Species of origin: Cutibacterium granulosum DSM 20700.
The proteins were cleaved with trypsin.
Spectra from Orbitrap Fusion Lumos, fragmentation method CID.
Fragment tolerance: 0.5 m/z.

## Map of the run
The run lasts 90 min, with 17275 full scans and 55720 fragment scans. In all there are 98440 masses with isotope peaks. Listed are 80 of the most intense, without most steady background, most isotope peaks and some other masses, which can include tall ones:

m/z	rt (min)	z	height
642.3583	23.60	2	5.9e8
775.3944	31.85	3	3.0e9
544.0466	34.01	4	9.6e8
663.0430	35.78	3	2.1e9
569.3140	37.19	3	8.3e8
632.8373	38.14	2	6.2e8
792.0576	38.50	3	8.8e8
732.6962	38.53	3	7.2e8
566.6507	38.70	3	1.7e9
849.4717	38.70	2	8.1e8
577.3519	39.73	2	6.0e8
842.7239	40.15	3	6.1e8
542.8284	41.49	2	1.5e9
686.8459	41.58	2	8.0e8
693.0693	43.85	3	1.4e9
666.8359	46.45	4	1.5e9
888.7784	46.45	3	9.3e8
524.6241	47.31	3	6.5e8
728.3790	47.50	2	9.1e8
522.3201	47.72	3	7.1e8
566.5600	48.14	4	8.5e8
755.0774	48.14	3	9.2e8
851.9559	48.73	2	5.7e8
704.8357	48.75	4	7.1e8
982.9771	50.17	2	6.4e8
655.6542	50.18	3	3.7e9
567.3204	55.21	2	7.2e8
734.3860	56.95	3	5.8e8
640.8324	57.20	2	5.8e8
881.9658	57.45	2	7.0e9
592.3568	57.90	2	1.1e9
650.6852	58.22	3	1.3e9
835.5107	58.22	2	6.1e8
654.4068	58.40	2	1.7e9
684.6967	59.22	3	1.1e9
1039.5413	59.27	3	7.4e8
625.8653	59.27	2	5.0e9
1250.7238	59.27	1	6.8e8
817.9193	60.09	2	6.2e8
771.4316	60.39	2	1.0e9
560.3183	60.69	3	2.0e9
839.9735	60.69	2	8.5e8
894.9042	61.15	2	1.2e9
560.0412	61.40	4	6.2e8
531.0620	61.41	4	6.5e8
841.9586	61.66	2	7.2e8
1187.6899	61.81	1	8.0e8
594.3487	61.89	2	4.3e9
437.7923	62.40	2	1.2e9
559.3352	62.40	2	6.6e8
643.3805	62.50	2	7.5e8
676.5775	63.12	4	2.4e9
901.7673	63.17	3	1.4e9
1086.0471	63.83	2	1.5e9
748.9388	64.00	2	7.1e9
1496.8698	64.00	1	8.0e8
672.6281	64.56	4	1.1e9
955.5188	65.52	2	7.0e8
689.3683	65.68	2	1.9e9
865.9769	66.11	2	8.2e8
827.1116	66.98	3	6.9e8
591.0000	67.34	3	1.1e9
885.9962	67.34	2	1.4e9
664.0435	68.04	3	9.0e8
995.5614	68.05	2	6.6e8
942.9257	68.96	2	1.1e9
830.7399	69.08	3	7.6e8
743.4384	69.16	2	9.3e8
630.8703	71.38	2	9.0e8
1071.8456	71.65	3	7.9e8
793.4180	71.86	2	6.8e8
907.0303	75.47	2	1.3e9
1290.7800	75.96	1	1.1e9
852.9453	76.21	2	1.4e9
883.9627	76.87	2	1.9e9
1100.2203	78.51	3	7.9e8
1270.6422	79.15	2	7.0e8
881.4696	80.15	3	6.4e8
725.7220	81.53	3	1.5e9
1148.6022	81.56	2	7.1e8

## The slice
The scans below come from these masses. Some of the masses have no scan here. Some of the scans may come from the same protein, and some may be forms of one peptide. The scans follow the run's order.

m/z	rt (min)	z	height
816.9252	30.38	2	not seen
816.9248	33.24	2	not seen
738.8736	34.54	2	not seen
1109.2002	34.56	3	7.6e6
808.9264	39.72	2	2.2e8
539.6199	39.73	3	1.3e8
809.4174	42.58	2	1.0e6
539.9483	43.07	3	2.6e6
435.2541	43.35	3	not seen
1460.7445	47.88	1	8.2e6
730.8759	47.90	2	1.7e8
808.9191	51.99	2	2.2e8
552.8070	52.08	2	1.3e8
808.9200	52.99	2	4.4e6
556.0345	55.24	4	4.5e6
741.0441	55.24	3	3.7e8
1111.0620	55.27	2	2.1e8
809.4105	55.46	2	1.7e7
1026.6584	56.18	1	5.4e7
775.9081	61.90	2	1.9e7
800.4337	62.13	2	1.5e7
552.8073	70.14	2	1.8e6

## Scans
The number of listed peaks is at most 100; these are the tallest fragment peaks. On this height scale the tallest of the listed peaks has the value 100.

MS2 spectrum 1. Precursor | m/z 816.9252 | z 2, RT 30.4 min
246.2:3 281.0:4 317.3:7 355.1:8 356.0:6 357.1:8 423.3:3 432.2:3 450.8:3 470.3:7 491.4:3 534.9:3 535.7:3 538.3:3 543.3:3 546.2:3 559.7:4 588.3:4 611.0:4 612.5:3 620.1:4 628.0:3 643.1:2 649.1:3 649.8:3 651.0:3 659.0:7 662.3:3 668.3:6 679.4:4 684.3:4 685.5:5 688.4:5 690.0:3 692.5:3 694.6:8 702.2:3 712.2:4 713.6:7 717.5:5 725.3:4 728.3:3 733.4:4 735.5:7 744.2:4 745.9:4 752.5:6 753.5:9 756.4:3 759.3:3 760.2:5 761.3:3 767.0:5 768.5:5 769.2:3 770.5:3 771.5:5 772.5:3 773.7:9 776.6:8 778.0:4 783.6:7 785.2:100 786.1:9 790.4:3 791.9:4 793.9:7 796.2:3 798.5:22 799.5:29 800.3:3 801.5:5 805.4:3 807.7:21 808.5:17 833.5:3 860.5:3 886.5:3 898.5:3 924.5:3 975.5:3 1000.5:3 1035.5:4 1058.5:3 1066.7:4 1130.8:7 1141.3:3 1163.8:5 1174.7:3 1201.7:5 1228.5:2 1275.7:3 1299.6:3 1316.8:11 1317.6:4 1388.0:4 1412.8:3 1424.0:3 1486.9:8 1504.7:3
Fragment assignments:
  246.2 y2 +VK
  317.3 y3 +A
  717.5 y7
  1163.8 y11
  470.3 b4
  1130.8 b10
  1201.7 b11 +A
  1316.8 b12 +D
  1486.9 b14 +AV
  1275.7 y12-NH3
  898.5 b8-H2O
  1000.5 b9-NH3
  694.6 b13++ or y13-H2O++
  807.7 parent-H2O++
  1317.6 b12 iso1
Proposed sequence: RALEQGM(ox)NTLADAVK
Confidence: very high

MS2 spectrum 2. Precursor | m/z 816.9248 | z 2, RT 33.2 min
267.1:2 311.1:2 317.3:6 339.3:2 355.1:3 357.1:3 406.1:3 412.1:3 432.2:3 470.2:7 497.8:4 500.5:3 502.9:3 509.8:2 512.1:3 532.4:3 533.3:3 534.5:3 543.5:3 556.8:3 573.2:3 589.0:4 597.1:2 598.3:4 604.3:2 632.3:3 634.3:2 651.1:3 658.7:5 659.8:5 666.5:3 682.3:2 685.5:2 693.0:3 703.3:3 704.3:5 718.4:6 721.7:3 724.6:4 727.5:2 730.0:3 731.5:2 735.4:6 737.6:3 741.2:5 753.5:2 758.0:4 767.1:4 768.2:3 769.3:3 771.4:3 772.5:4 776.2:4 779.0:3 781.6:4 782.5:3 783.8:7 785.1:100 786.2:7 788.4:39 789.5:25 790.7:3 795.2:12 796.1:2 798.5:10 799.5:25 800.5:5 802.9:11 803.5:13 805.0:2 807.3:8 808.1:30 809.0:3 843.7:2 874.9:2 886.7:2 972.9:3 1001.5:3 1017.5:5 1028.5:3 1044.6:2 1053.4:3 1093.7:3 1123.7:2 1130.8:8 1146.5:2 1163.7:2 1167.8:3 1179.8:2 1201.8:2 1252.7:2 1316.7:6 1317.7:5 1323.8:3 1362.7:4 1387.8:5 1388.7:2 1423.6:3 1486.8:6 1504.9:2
The same precursor as scan 1, but 3 min later. Recurring here: that scan's b10, b11, b12, b14, y3 and y11.
Fragment assignments:
  317.3 y3 +AVK
  432.2 y4 +D
  1163.7 y11
  1130.8 b10
  1201.8 b11 +A
  1316.7 b12 +D
  1486.8 b14 +AV
  808.1 parent-H2O++
  1317.7 b12 iso1
Proposed sequence: RALEQGM(ox)NTLADAVK
Confidence: very high

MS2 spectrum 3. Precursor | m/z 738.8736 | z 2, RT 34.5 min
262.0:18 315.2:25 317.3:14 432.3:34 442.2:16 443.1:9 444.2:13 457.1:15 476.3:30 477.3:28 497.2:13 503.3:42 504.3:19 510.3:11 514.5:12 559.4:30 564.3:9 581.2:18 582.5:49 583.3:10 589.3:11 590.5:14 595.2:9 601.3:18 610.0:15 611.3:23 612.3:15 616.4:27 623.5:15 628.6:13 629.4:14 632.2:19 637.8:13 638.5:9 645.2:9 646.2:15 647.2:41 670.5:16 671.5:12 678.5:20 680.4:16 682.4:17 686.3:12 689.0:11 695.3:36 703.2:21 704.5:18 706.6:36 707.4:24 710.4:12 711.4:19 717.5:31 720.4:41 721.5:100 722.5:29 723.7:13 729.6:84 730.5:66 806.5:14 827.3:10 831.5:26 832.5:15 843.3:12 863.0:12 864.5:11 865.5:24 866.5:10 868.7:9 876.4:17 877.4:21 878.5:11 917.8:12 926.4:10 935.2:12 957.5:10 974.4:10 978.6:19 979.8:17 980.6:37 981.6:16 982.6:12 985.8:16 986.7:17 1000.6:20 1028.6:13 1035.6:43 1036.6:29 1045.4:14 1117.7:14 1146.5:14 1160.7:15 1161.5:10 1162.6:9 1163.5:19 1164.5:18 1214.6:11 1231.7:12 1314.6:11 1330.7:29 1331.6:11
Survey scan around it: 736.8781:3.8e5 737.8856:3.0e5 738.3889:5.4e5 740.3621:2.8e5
Compared with scan 2, this peptide measures about 156.10 Da lighter. Shared peaks include that scan's y3, y4 and y11. Shifted by that mass: that scan's b14 to 1330.7 (b13 here).
Fragment assignments:
  317.3 y3 +AVK
  432.3 y4 +D
  503.3 y5 +A
  616.4 y6 +L
  717.5 y7 +T
  831.5 y8 +N
  978.6 y9 +M(ox)
  1035.6 y10 +G
  1163.5 y11 +Q
  582.5 y11++
  647.2 y12++ +E
  442.2 b4
  1231.7 b12
  1330.7 b13 +V
  629.4 b6-NH3
  957.5 b9-NH3
  1214.6 b12-NH3
  729.6 parent-H2O++
  504.3 y5 iso1
  832.5 y8 iso1
  1036.6 y10 iso1
  1331.6 b13 iso1
Proposed sequence: ALEQGM(ox)NTLADAVK
Confidence: very high

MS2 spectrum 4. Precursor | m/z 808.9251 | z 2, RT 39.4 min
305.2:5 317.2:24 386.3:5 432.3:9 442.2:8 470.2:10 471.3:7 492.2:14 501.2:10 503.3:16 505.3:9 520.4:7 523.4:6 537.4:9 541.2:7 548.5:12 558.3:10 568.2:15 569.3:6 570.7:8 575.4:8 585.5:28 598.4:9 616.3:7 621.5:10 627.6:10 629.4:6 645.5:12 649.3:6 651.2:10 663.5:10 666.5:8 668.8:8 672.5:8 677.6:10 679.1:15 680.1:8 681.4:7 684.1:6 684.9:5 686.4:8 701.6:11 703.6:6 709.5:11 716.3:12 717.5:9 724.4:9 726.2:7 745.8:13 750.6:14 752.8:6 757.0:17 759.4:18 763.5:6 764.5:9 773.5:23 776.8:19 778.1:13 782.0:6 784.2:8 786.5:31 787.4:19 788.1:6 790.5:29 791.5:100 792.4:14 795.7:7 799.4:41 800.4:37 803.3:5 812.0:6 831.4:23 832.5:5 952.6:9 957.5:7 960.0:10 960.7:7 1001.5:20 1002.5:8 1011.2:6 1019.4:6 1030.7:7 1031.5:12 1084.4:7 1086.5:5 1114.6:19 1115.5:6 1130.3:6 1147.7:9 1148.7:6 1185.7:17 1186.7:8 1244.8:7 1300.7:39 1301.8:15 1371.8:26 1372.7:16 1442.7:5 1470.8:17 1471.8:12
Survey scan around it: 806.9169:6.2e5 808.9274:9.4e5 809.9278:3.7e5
Compared with scan 2, this peptide measures about 16.00 Da lighter. Shared peaks include scan 2's y3 and y4. Moved by the same mass: that scan's b10 to 1114.6, b11 to 1185.7, b12 to 1300.7, b14 to 1470.8, y11 to 1147.7.
Fragment assignments:
  317.2 y3 +AVK
  432.3 y4 +D
  503.3 y5 +A
  616.3 y6 +L
  717.5 y7 +T
  831.4 y8 +N
  1147.7 y11 +QGM
  470.2 b4
  598.4 b5 +Q
  786.5 b7 +GM
  1001.5 b9 +NT
  1114.6 b10 +L
  1185.7 b11 +A
  1300.7 b12 +D
  1470.8 b14 +AV
  1442.7 y14-H2O
  1371.8 b13 or y13-H2O
  787.4 b7 iso1
  832.5 y8 iso1
  1115.5 b10 iso1
  1148.7 y11 iso1
  1186.7 b11 iso1
  1301.8 b12 iso1
  1471.8 b14 iso1
Proposed sequence: RALEQGMNTLADAVK
Confidence: very high

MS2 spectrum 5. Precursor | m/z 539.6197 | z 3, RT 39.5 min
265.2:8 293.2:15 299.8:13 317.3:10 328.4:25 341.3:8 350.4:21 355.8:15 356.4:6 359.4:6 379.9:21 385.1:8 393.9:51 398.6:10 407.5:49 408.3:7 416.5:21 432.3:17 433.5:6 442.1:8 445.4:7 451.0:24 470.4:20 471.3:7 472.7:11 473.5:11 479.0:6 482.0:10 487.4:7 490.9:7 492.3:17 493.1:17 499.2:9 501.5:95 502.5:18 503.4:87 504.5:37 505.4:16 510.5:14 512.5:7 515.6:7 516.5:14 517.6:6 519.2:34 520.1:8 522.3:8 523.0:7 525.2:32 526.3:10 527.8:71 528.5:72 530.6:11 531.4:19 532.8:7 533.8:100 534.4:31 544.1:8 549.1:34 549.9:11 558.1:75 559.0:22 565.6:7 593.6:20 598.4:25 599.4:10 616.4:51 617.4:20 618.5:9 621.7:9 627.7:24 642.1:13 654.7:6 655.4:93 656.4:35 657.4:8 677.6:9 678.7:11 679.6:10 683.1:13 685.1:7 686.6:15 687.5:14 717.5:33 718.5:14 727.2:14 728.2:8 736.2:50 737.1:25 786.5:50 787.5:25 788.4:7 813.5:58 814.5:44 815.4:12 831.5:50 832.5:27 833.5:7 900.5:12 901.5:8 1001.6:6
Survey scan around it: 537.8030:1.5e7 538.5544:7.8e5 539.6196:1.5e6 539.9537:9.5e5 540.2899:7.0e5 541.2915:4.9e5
The same neutral mass as scan 4, at another charge and at about the same time. Shared peaks include scan 4's b7, b9, y3, y4, y5, y6, y7 and y8.
Fragment assignments:
  317.3 y3 +AVK
  432.3 y4 +D
  503.4 y5 +A
  616.4 y6 +L
  717.5 y7 +T
  359.4 y7++
  831.5 y8 +N
  416.5 y8++
  482.0 y9++ +M
  510.5 y10++ +G
  341.3 b3 +RAL
  598.4 b5 +EQ
  299.8 b5++
  655.4 b6 +G
  328.4 b6++
  786.5 b7 +M
  393.9 b7++
  900.5 b8 +N
  451.0 b8++
  1001.6 b9 +T
  501.5 b9++
  558.1 b10++ +L
  593.6 b11++ +A
  736.2 b14++ +DAV
  677.6 b13-H2O++
  686.6 b13++ or y13-H2O++
  533.8 parent-H2O+++
  433.5 y4 iso1
  504.5 y5 iso1
  617.4 y6 iso1
  656.4 b6 iso1
  718.5 y7 iso1
  787.5 b7 iso1
  832.5 y8 iso1
  901.5 b8 iso1
Proposed sequence: RALEQGMNTLADAVK
Confidence: very high

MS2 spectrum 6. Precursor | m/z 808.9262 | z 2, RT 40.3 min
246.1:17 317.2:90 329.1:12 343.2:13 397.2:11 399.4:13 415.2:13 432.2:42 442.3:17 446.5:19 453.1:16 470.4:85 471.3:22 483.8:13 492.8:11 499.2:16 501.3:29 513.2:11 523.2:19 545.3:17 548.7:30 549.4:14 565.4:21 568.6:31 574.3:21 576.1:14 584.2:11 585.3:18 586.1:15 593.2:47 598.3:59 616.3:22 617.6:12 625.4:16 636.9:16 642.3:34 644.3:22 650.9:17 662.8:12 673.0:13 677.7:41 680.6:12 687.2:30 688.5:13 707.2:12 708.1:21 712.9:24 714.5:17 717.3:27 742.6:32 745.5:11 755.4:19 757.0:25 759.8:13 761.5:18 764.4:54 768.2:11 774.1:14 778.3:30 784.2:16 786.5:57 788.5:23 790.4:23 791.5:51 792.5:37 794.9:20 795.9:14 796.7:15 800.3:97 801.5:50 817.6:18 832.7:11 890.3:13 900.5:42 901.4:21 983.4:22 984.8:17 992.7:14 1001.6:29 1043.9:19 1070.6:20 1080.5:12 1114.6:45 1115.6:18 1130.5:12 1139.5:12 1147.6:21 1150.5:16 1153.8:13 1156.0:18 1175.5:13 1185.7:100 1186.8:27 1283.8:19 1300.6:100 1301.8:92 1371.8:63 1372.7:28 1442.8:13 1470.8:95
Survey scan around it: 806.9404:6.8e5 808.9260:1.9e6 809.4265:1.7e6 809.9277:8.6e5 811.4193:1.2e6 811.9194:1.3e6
The same neutral mass as scan 5, at another charge. Shared peaks include scan 5's b5, b7, b8, b9, y3, y4, y6 and y7.
Fragment assignments:
  246.1 y2 +VK
  317.2 y3 +A
  432.2 y4 +D
  616.3 y6 +LA
  717.3 y7 +T
  1147.6 y11
  470.4 b4
  598.3 b5 +Q
  786.5 b7 +GM
  900.5 b8 +N
  1001.6 b9 +T
  1114.6 b10 +L
  1185.7 b11 +A
  1300.6 b12 +D
  1371.8 b13 +A
  1470.8 b14 +V
  415.2 y4-NH3
  1130.5 y11-NH3
  453.1 b4-NH3
  442.3 a4
  800.3 parent-H2O++
  471.3 b4 iso1
  901.4 b8 iso1
  1115.6 b10 iso1
  1186.8 b11 iso1
  1372.7 b13 iso1
Proposed sequence: RALEQGMNTLADAVK
Confidence: very high

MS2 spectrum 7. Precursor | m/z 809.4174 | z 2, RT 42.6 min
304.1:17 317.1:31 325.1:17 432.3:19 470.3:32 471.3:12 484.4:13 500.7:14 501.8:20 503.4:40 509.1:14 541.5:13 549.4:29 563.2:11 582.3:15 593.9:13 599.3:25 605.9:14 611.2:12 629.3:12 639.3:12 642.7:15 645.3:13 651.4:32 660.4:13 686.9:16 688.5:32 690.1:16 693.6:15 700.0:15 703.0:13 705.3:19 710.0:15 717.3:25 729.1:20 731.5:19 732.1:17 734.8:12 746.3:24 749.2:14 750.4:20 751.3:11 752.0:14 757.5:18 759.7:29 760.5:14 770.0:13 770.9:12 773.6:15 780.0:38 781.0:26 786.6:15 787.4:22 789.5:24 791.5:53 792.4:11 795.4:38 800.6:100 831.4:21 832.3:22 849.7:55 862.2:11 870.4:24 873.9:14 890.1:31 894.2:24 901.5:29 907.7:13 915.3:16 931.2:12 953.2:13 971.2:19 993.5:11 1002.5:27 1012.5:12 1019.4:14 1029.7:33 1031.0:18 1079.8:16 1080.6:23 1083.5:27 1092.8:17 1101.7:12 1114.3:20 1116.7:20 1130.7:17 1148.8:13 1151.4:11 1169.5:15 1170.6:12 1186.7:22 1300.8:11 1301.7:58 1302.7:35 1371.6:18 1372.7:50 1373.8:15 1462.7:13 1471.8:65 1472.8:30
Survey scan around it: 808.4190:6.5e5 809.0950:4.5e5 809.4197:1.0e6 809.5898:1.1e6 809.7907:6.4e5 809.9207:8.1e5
Against scan 6, this peptide measures about 0.98 Da heavier. Recurring here: scan 6's b4, y3 and y4.
Fragment assignments:
  317.1 y3 +AVK
  432.3 y4 +D
  503.4 y5 +A
  831.4 y8 +NTL
  1019.4 y10 +GM
  1148.8 y11 +Q(deam)
  731.5 y14++ +ALE
  470.3 b4
  599.3 b5 +Q(deam)
  787.4 b7 +GM
  901.5 b8 +N
  1002.5 b9 +T
  1186.7 b11 +LA
  1301.7 b12 +D
  651.4 b12++
  1372.7 b13 +A
  1471.8 b14 +V
  582.3 b5-NH3
  639.3 b6-NH3 or y12++
  800.6 parent-H2O++
  471.3 b4 iso1
  1302.7 b12 iso1
  1373.8 b13 iso1
  1472.8 b14 iso1
Proposed sequence: RALEQ(deam)GMNTLADAVK
Confidence: high

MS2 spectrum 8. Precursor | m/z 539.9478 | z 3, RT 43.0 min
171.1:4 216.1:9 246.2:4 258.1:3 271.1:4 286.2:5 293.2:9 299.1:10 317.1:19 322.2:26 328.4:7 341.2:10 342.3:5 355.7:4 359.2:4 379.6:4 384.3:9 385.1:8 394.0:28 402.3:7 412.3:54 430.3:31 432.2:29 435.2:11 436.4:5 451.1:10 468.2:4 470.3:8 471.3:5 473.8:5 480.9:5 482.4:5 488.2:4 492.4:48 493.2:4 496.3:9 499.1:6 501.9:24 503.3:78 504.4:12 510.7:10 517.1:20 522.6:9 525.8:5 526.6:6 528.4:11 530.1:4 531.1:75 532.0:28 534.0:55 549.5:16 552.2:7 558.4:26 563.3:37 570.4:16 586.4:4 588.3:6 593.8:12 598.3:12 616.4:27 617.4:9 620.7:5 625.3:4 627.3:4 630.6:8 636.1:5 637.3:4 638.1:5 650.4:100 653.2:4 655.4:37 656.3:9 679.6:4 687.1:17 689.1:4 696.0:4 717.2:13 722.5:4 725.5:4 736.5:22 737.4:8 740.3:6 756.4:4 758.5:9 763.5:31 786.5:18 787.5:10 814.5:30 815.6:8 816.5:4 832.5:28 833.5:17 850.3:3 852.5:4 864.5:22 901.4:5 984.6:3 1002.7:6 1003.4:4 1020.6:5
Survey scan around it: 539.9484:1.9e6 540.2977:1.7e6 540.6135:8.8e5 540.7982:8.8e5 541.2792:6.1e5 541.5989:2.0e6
Same neutral mass as scan 7, at another charge and at about the same time. A modification may sit on another residue here, which would move the fragments between the two sites. Recurring here: scan 7's b4, b8, y3, y4 and y5.
Fragment assignments:
  246.2 y2 +VK
  317.1 y3 +A
  432.2 y4 +D
  503.3 y5 +A
  616.4 y6 +L
  832.5 y8 +N(deam)T
  482.4 y9++ +M
  1020.6 y10 +G
  510.7 y10++
  696.0 y13++ +LEQ
  341.2 b3 +RAL
  470.3 b4 +E
  598.3 b5 +Q
  655.4 b6 +G
  786.5 b7 +M
  394.0 b7++
  901.4 b8 +N(deam)
  451.1 b8++
  558.4 b10++ +TL
  593.8 b11++ +A
  736.5 b14++ +DAV
  299.1 y3-H2O
  549.5 b10-H2O++
  570.4 a5
  501.9 b9++ or y10-H2O++
  687.1 b13++ or y13-H2O++
  534.0 parent-H2O+++
  504.4 y5 iso1
  617.4 y6 iso1
  656.3 b6 iso1
  787.5 b7 iso1
  833.5 y8 iso1
Proposed sequence: RALEQGMN(deam)TLADAVK
Confidence: very high

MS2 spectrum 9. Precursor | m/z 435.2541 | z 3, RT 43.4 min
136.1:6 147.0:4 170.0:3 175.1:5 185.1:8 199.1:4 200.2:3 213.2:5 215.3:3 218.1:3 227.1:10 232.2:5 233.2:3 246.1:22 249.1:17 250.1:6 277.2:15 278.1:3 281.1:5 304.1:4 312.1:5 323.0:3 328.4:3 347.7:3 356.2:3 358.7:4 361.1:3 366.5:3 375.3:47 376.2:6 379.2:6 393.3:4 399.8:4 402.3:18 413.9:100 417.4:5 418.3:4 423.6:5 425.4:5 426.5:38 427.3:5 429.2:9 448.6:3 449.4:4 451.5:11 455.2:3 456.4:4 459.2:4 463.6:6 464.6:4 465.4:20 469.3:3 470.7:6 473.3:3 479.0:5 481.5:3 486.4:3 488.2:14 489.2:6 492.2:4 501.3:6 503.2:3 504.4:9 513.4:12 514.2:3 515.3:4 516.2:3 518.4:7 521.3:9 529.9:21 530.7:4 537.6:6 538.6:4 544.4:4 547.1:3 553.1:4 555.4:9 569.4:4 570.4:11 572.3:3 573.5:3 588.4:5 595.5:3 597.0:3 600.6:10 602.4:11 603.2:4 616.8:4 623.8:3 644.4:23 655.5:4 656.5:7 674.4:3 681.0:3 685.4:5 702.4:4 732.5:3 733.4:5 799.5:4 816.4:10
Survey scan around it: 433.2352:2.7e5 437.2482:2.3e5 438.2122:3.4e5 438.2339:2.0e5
Fragment assignments:
  175.1 y1 +R
  246.1 y2 +A
  375.3 y3 +E
  488.2 y4 +I
  602.4 y5 +N
  555.4 b5
  702.4 b6 +F
  816.4 b7 +N
  465.4 b8++ +I
  529.9 b9++ +E
  429.2 parent-H2O+++
  376.2 y3 iso1
  489.2 y4 iso1
  603.2 y5 iso1
Proposed sequence: AKLIEFNIEAR
Confidence: high

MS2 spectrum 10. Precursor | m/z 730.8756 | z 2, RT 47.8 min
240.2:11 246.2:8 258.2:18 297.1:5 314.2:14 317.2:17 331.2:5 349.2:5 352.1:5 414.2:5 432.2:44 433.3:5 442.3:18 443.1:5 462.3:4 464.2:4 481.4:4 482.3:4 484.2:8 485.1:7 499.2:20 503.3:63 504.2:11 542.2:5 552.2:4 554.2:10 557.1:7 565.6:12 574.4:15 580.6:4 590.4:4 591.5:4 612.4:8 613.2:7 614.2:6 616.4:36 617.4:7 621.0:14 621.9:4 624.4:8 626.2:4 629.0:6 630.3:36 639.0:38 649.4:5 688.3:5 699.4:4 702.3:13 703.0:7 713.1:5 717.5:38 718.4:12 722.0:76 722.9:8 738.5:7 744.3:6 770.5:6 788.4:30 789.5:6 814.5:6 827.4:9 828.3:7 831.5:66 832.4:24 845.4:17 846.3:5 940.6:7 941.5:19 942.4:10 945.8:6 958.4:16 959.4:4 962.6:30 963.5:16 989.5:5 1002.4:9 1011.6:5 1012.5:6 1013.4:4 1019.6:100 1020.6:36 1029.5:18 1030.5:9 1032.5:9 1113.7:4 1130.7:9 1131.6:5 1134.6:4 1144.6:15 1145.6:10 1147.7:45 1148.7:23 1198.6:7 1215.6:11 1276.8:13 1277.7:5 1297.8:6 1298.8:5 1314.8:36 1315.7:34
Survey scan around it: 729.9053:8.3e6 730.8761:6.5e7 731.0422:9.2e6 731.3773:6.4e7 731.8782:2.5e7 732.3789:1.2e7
Against scan 3, this peptide measures about 16.00 Da lighter. The peaks in common include that scan's b4, y3, y4, y5, y6, y7 and y8. Moved by the same mass: that scan's b12 to 1215.6, b13 to 1314.8, y9 to 962.6, y10 to 1019.6, y11 to 1147.7.
Fragment assignments:
  246.2 y2 +VK
  317.2 y3 +A
  432.2 y4 +D
  503.3 y5 +A
  616.4 y6 +L
  717.5 y7 +T
  831.5 y8 +N
  962.6 y9 +M
  1019.6 y10 +G
  1147.7 y11 +Q
  574.4 y11++
  1276.8 y12 +E
  639.0 y12++
  314.2 b3 +ALE
  442.3 b4 +Q
  499.2 b5 +G
  630.3 b6 +M
  744.3 b7 +N
  845.4 b8 +T
  958.4 b9 +L
  1029.5 b10 +A
  1144.6 b11 +D
  1215.6 b12 +A
  1314.8 b13 +V
  699.4 y7-H2O
  814.5 y8-NH3
  1002.4 y10-NH3
  1130.7 y11-NH3
  481.4 b5-H2O
  482.3 b5-NH3
  612.4 b6-H2O
  827.4 b8-H2O
  940.6 b9-H2O
  941.5 b9-NH3
  1011.6 b10-H2O
  1012.5 b10-NH3
  1198.6 b12-NH3
  722.0 parent-H2O++
  433.3 y4 iso1
  443.1 b4 iso1
  504.2 y5 iso1
  617.4 y6 iso1
  718.4 y7 iso1
  832.4 y8 iso1
  846.3 b8 iso1
  942.4 b9-NH3 iso1
  959.4 b9 iso1
  963.5 y9 iso1
  1013.4 b10-NH3 iso1
  1020.6 y10 iso1
  1030.5 b10 iso1
  1131.6 y11-NH3 iso1
  1145.6 b11 iso1
  1148.7 y11 iso1
  1277.7 y12 iso1
  1315.7 b13 iso1
Proposed sequence: ALEQGMNTLADAVK
Confidence: very high

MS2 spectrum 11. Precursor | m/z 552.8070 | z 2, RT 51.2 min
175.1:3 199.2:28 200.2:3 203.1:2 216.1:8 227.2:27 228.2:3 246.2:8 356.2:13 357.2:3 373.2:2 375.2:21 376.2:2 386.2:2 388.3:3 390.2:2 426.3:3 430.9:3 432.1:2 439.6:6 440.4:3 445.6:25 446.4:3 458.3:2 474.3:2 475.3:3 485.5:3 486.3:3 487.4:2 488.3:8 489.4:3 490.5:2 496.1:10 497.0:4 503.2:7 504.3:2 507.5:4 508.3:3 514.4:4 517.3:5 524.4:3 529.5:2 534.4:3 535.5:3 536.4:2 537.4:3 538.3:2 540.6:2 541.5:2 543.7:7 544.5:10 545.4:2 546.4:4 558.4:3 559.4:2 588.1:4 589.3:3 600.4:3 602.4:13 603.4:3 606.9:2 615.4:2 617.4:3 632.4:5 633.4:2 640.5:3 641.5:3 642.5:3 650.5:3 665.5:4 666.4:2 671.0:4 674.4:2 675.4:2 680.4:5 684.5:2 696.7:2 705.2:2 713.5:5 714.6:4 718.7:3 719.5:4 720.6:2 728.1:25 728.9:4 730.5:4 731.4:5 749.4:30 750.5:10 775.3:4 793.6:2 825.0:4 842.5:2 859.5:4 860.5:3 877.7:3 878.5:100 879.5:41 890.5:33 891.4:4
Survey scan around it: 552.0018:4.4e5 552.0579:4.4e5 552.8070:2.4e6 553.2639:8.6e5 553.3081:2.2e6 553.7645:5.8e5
Against scan 9, this peptide measures about 199.14 Da lighter. Recurring here: that scan's y1, y2, y3, y4 and y5. Shifted by that mass: scan 9's b5 to 356.2 (b3 here), b6 to 503.2 (b4 here), b7 to 617.4 (b5 here).
Fragment assignments:
  175.1 y1 +R
  246.2 y2 +A
  375.2 y3 +E
  488.3 y4 +I
  602.4 y5 +N
  749.4 y6 +F
  878.5 y7 +E
  227.2 b2 +LI
  356.2 b3 +E
  503.2 b4 +F
  617.4 b5 +N
  730.5 b6 +I
  859.5 b7 +E
  731.4 y6-H2O
  600.4 b5-NH3
  713.5 b6-NH3
  199.2 a2
  376.2 y3 iso1
  489.4 y4 iso1
  504.3 b4 iso1
  603.4 y5 iso1
  750.5 y6 iso1
  879.5 y7 iso1
Proposed sequence: LIEFNIEAR
Confidence: very high

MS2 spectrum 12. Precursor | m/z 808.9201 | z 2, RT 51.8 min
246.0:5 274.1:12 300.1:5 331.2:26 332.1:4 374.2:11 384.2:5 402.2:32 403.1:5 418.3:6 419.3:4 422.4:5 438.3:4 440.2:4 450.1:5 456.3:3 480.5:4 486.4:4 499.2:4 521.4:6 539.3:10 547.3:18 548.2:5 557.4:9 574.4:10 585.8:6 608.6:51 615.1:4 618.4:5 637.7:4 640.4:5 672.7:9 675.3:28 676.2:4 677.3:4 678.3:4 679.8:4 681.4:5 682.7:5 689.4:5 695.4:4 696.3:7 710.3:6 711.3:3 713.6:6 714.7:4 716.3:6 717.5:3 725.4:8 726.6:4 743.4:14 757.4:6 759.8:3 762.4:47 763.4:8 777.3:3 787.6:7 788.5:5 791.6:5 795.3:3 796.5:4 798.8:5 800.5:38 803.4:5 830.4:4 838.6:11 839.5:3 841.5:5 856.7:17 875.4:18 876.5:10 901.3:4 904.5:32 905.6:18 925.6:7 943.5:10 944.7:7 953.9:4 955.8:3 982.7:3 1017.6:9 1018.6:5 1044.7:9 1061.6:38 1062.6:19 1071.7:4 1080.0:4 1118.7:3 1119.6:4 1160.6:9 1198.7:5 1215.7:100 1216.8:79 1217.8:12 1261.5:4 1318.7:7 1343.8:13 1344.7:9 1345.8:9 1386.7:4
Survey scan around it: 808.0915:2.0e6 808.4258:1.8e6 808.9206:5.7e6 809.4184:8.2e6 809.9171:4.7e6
Fragment assignments:
  418.3 y4
  574.4 y6 +GV
  689.4 y7 +D
  803.4 y8 +N
  904.5 y9 +T
  1017.6 y10 +I
  1118.7 y11 +T
  1215.7 y12 +P
  608.6 y12++
  1343.8 y14 +GA
  672.7 y14++
  274.1 b2 +SW
  402.2 b4 +GA
  499.2 b5 +P
  557.4 y6-NH3
  1198.7 y12-NH3
  384.2 b4-H2O
  695.4 b7-H2O
  796.5 b8-H2O
  374.2 a4
  331.2 b3 or y3
  403.1 b4 iso1
  905.6 y9 iso1
  1018.6 y10 iso1
  1216.8 y12 iso1
  1344.7 y14 iso1
Proposed sequence: SWGAPTITNDGVSIAK
Confidence: very high

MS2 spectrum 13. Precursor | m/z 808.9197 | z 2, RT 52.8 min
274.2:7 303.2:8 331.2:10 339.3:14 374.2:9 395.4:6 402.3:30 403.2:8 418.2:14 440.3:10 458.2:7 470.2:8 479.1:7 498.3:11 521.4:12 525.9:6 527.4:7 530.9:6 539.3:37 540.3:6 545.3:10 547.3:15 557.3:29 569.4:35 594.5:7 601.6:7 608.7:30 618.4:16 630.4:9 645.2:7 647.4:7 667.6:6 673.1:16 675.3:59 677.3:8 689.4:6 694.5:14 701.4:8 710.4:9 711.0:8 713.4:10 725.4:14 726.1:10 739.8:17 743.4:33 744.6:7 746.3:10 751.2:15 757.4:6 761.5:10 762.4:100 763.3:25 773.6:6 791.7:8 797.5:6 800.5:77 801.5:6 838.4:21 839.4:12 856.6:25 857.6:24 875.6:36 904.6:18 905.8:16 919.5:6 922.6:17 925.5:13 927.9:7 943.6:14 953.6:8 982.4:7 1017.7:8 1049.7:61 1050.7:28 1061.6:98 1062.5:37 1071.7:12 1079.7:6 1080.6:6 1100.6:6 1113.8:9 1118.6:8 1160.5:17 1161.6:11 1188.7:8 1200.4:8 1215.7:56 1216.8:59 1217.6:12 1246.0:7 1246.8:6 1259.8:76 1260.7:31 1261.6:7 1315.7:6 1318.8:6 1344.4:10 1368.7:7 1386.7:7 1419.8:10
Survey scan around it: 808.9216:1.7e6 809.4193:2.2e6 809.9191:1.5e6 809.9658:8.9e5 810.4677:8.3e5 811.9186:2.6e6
The same precursor as scan 12. The peaks in common include scan 12's b4, y4, y7, y9, y10, y11, y12 and y12++.
Fragment assignments:
  418.2 y4
  689.4 y7 +DGV
  904.6 y9 +TN
  1017.7 y10 +I
  1118.6 y11 +T
  1215.7 y12 +P
  608.7 y12++
  274.2 b2 +SW
  402.3 b4 +GA
  713.4 b7 +PTI
  557.3 y6-NH3
  303.2 a3
  374.2 a4
  331.2 b3 or y3
  403.2 b4 iso1
Proposed sequence: SWGAPTITNDGVSIAK
Confidence: high

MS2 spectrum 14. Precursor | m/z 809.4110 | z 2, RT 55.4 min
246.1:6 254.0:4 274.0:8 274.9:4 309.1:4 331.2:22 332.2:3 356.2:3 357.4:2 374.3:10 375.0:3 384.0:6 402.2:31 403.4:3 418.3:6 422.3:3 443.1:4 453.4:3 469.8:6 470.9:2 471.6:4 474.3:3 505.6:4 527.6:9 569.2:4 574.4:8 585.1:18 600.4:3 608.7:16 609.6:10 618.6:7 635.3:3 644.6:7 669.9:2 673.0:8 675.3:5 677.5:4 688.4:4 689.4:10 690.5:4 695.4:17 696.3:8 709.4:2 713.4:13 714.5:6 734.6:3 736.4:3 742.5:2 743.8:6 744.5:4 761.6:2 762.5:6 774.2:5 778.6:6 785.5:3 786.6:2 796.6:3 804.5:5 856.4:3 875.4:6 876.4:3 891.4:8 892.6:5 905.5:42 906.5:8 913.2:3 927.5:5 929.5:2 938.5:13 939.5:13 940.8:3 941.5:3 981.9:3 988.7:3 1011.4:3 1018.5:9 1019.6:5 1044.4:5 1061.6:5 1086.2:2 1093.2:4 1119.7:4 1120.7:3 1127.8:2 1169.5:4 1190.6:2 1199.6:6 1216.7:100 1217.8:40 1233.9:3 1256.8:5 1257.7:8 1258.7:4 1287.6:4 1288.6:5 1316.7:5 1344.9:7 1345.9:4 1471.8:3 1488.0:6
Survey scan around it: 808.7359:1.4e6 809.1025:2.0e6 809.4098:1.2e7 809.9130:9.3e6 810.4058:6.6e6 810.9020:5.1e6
Against scan 12, the neutral mass is about 0.98 Da heavier. Recurring here: scan 12's b4, y4, y6, y7 and y12++.
Fragment assignments:
  418.3 y4
  574.4 y6 +GV
  689.4 y7 +D
  804.5 y8 +N(deam)
  905.5 y9 +T
  1018.5 y10 +I
  1119.7 y11 +T
  1216.7 y12 +P
  608.7 y12++
  402.2 b4
  600.4 b6 +PT
  713.4 b7 +I
  929.5 b9 +TN(deam)
  1287.6 b13
  1471.8 b15 +IA
  1199.6 y12-NH3
  695.4 b7-H2O
  246.1 a2
  374.3 a4
  331.2 b3 or y3
  403.4 b4 iso1
  690.5 y7 iso1
  696.3 b7-H2O iso1
  714.5 b7 iso1
  906.5 y9 iso1
  1019.6 y10 iso1
  1120.7 y11 iso1
  1217.8 y12 iso1
Proposed sequence: SWGAPTITN(deam)DGVSIAK
Confidence: very high

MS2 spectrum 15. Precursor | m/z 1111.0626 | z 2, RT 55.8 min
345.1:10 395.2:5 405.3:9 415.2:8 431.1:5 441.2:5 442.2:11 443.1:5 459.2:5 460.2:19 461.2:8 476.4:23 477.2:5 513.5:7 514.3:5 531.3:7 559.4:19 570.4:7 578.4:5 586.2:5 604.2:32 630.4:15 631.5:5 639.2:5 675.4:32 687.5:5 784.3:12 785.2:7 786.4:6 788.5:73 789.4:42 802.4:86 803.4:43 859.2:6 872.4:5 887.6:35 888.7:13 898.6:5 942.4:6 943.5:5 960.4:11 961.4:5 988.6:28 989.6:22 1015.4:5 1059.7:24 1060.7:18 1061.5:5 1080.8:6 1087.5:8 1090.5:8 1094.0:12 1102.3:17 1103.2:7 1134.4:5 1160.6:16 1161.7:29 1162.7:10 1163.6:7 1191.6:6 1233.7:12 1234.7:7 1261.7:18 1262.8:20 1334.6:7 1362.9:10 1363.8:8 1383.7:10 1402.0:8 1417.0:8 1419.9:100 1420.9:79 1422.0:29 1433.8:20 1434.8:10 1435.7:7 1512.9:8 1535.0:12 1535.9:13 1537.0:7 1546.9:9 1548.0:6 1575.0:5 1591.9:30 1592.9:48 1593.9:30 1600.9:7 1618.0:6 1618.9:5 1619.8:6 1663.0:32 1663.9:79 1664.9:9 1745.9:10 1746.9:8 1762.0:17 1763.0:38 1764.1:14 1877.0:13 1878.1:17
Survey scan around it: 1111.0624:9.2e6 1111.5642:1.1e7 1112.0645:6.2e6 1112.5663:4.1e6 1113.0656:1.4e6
Fragment assignments:
  405.3 y3 +MVR
  476.4 y4 +A
  604.2 y5 +Q
  675.4 y6 +A
  788.5 y7 +L
  887.6 y8 +V
  988.6 y9 +T
  1059.7 y10 +A
  1160.6 y11 +T
  1261.7 y12 +T
  1362.9 y13 +T
  1419.9 y14 +G
  1535.0 y15 +D
  1591.9 y16 +G
  1663.0 y17 +A
  1762.0 y18 +V
  1877.0 y19 +D
  345.1 b3 +KTD
  460.2 b4 +D
  559.4 b5 +V
  630.4 b6 +A
  687.5 b7 +G
  802.4 b8 +D
  960.4 b10 +GT
  1061.5 b11 +T
  1233.7 b13 +TA
  1334.6 b14 +T
  1433.8 b15 +V
  1546.9 b16 +L
  1745.9 b18 +AQ
  459.2 y4-NH3
  442.2 b4-H2O
  784.3 b8-H2O
  942.4 b10-H2O
  1600.9 b17-NH3
  1102.3 parent-H2O++
  461.2 b4 iso1
  477.2 y4 iso1
  785.2 b8-H2O iso1
  789.4 y7 iso1
  803.4 b8 iso1
  888.7 y8 iso1
  961.4 b10 iso1
  989.6 y9 iso1
  1060.7 y10 iso1
  1234.7 b13 iso1
  1363.8 y13 iso1
  1420.9 y14 iso1
  1434.8 b15 iso1
  1535.9 y15 iso1
  1548.0 b16 iso1
  1746.9 b18 iso1
  1878.1 y19 iso1
Proposed sequence: KTDDVAGDGTTTATVLAQAMVR
Confidence: very high

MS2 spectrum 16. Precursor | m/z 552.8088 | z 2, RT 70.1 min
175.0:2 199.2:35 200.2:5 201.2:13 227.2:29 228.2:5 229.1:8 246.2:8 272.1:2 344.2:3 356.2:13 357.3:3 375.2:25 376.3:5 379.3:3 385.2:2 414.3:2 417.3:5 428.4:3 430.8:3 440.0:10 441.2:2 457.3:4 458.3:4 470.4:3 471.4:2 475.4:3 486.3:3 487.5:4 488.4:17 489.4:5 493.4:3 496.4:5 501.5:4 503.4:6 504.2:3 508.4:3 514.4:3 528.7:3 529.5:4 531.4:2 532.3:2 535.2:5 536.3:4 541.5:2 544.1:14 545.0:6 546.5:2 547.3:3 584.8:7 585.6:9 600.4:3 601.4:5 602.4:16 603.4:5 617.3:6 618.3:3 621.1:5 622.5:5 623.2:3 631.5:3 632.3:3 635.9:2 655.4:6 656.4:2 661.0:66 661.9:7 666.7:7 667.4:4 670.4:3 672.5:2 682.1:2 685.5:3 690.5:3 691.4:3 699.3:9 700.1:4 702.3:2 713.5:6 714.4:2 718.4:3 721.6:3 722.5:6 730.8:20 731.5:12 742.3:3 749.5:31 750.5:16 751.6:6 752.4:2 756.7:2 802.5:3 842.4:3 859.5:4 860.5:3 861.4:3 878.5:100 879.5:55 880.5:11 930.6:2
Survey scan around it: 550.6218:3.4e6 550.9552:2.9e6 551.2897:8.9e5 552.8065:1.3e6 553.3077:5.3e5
The same precursor as scan 11, but 19 min later. The peaks in common include scan 11's b5, b7, y2, y3, y4, y5, y6 and y7.
Fragment assignments:
  246.2 y2 +AR
  375.2 y3 +E
  488.4 y4 +I
  602.4 y5 +N
  749.5 y6 +F
  878.5 y7 +E
  440.0 y7++
  227.2 b2 +LI
  356.2 b3 +E
  503.4 b4 +F
  617.3 b5 +N
  859.5 b7 +IE
  930.6 b8 +A
  600.4 b5-NH3
  713.5 b6-NH3
  842.4 b7-NH3
  199.2 a2
  544.1 parent-H2O++
  376.3 y3 iso1
  489.4 y4 iso1
  603.4 y5 iso1
  618.3 b5 iso1
  714.4 b6-NH3 iso1
  750.5 y6 iso1
  879.5 y7 iso1
Proposed sequence: LIEFNIEAR
Confidence: very high

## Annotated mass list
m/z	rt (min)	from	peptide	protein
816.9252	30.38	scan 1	RALEQGM(ox)NTLADAVK	groEL
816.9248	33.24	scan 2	RALEQGM(ox)NTLADAVK	groEL
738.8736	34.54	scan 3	ALEQGM(ox)NTLADAVK	groEL
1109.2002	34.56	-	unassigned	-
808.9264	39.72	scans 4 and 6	RALEQGMNTLADAVK	groEL
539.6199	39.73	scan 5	RALEQGMNTLADAVK	groEL
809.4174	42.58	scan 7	RALEQ(deam)GMNTLADAVK	groEL
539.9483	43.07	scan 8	RALEQGMN(deam)TLADAVK	groEL
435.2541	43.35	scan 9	AKLIEFNIEAR	groEL
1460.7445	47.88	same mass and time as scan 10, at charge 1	ALEQGMNTLADAVK	groEL
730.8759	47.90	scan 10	ALEQGMNTLADAVK	groEL
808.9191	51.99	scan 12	SWGAPTITNDGVSIAK	groEL
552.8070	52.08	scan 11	LIEFNIEAR	groEL
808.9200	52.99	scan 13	SWGAPTITNDGVSIAK	groEL
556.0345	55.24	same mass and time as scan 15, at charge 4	KTDDVAGDGTTTATVLAQAMVR	groEL
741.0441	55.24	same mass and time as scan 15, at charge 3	KTDDVAGDGTTTATVLAQAMVR	groEL
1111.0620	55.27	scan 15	KTDDVAGDGTTTATVLAQAMVR	groEL
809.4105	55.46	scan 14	SWGAPTITN(deam)DGVSIAK	groEL
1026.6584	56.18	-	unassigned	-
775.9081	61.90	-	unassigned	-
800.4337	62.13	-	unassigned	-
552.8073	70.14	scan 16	LIEFNIEAR	groEL

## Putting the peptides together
- Scans 1, 2, 3, 4, 5, 6, 7, 8, 9, 10, 11, 12, 13, 14, 15 and 16: 6 peptides of Chaperonin GroEL (groEL, A0A9X5LSW1). These scans cover residues 2-27, 42-57 and 79-100 of its 544 residues.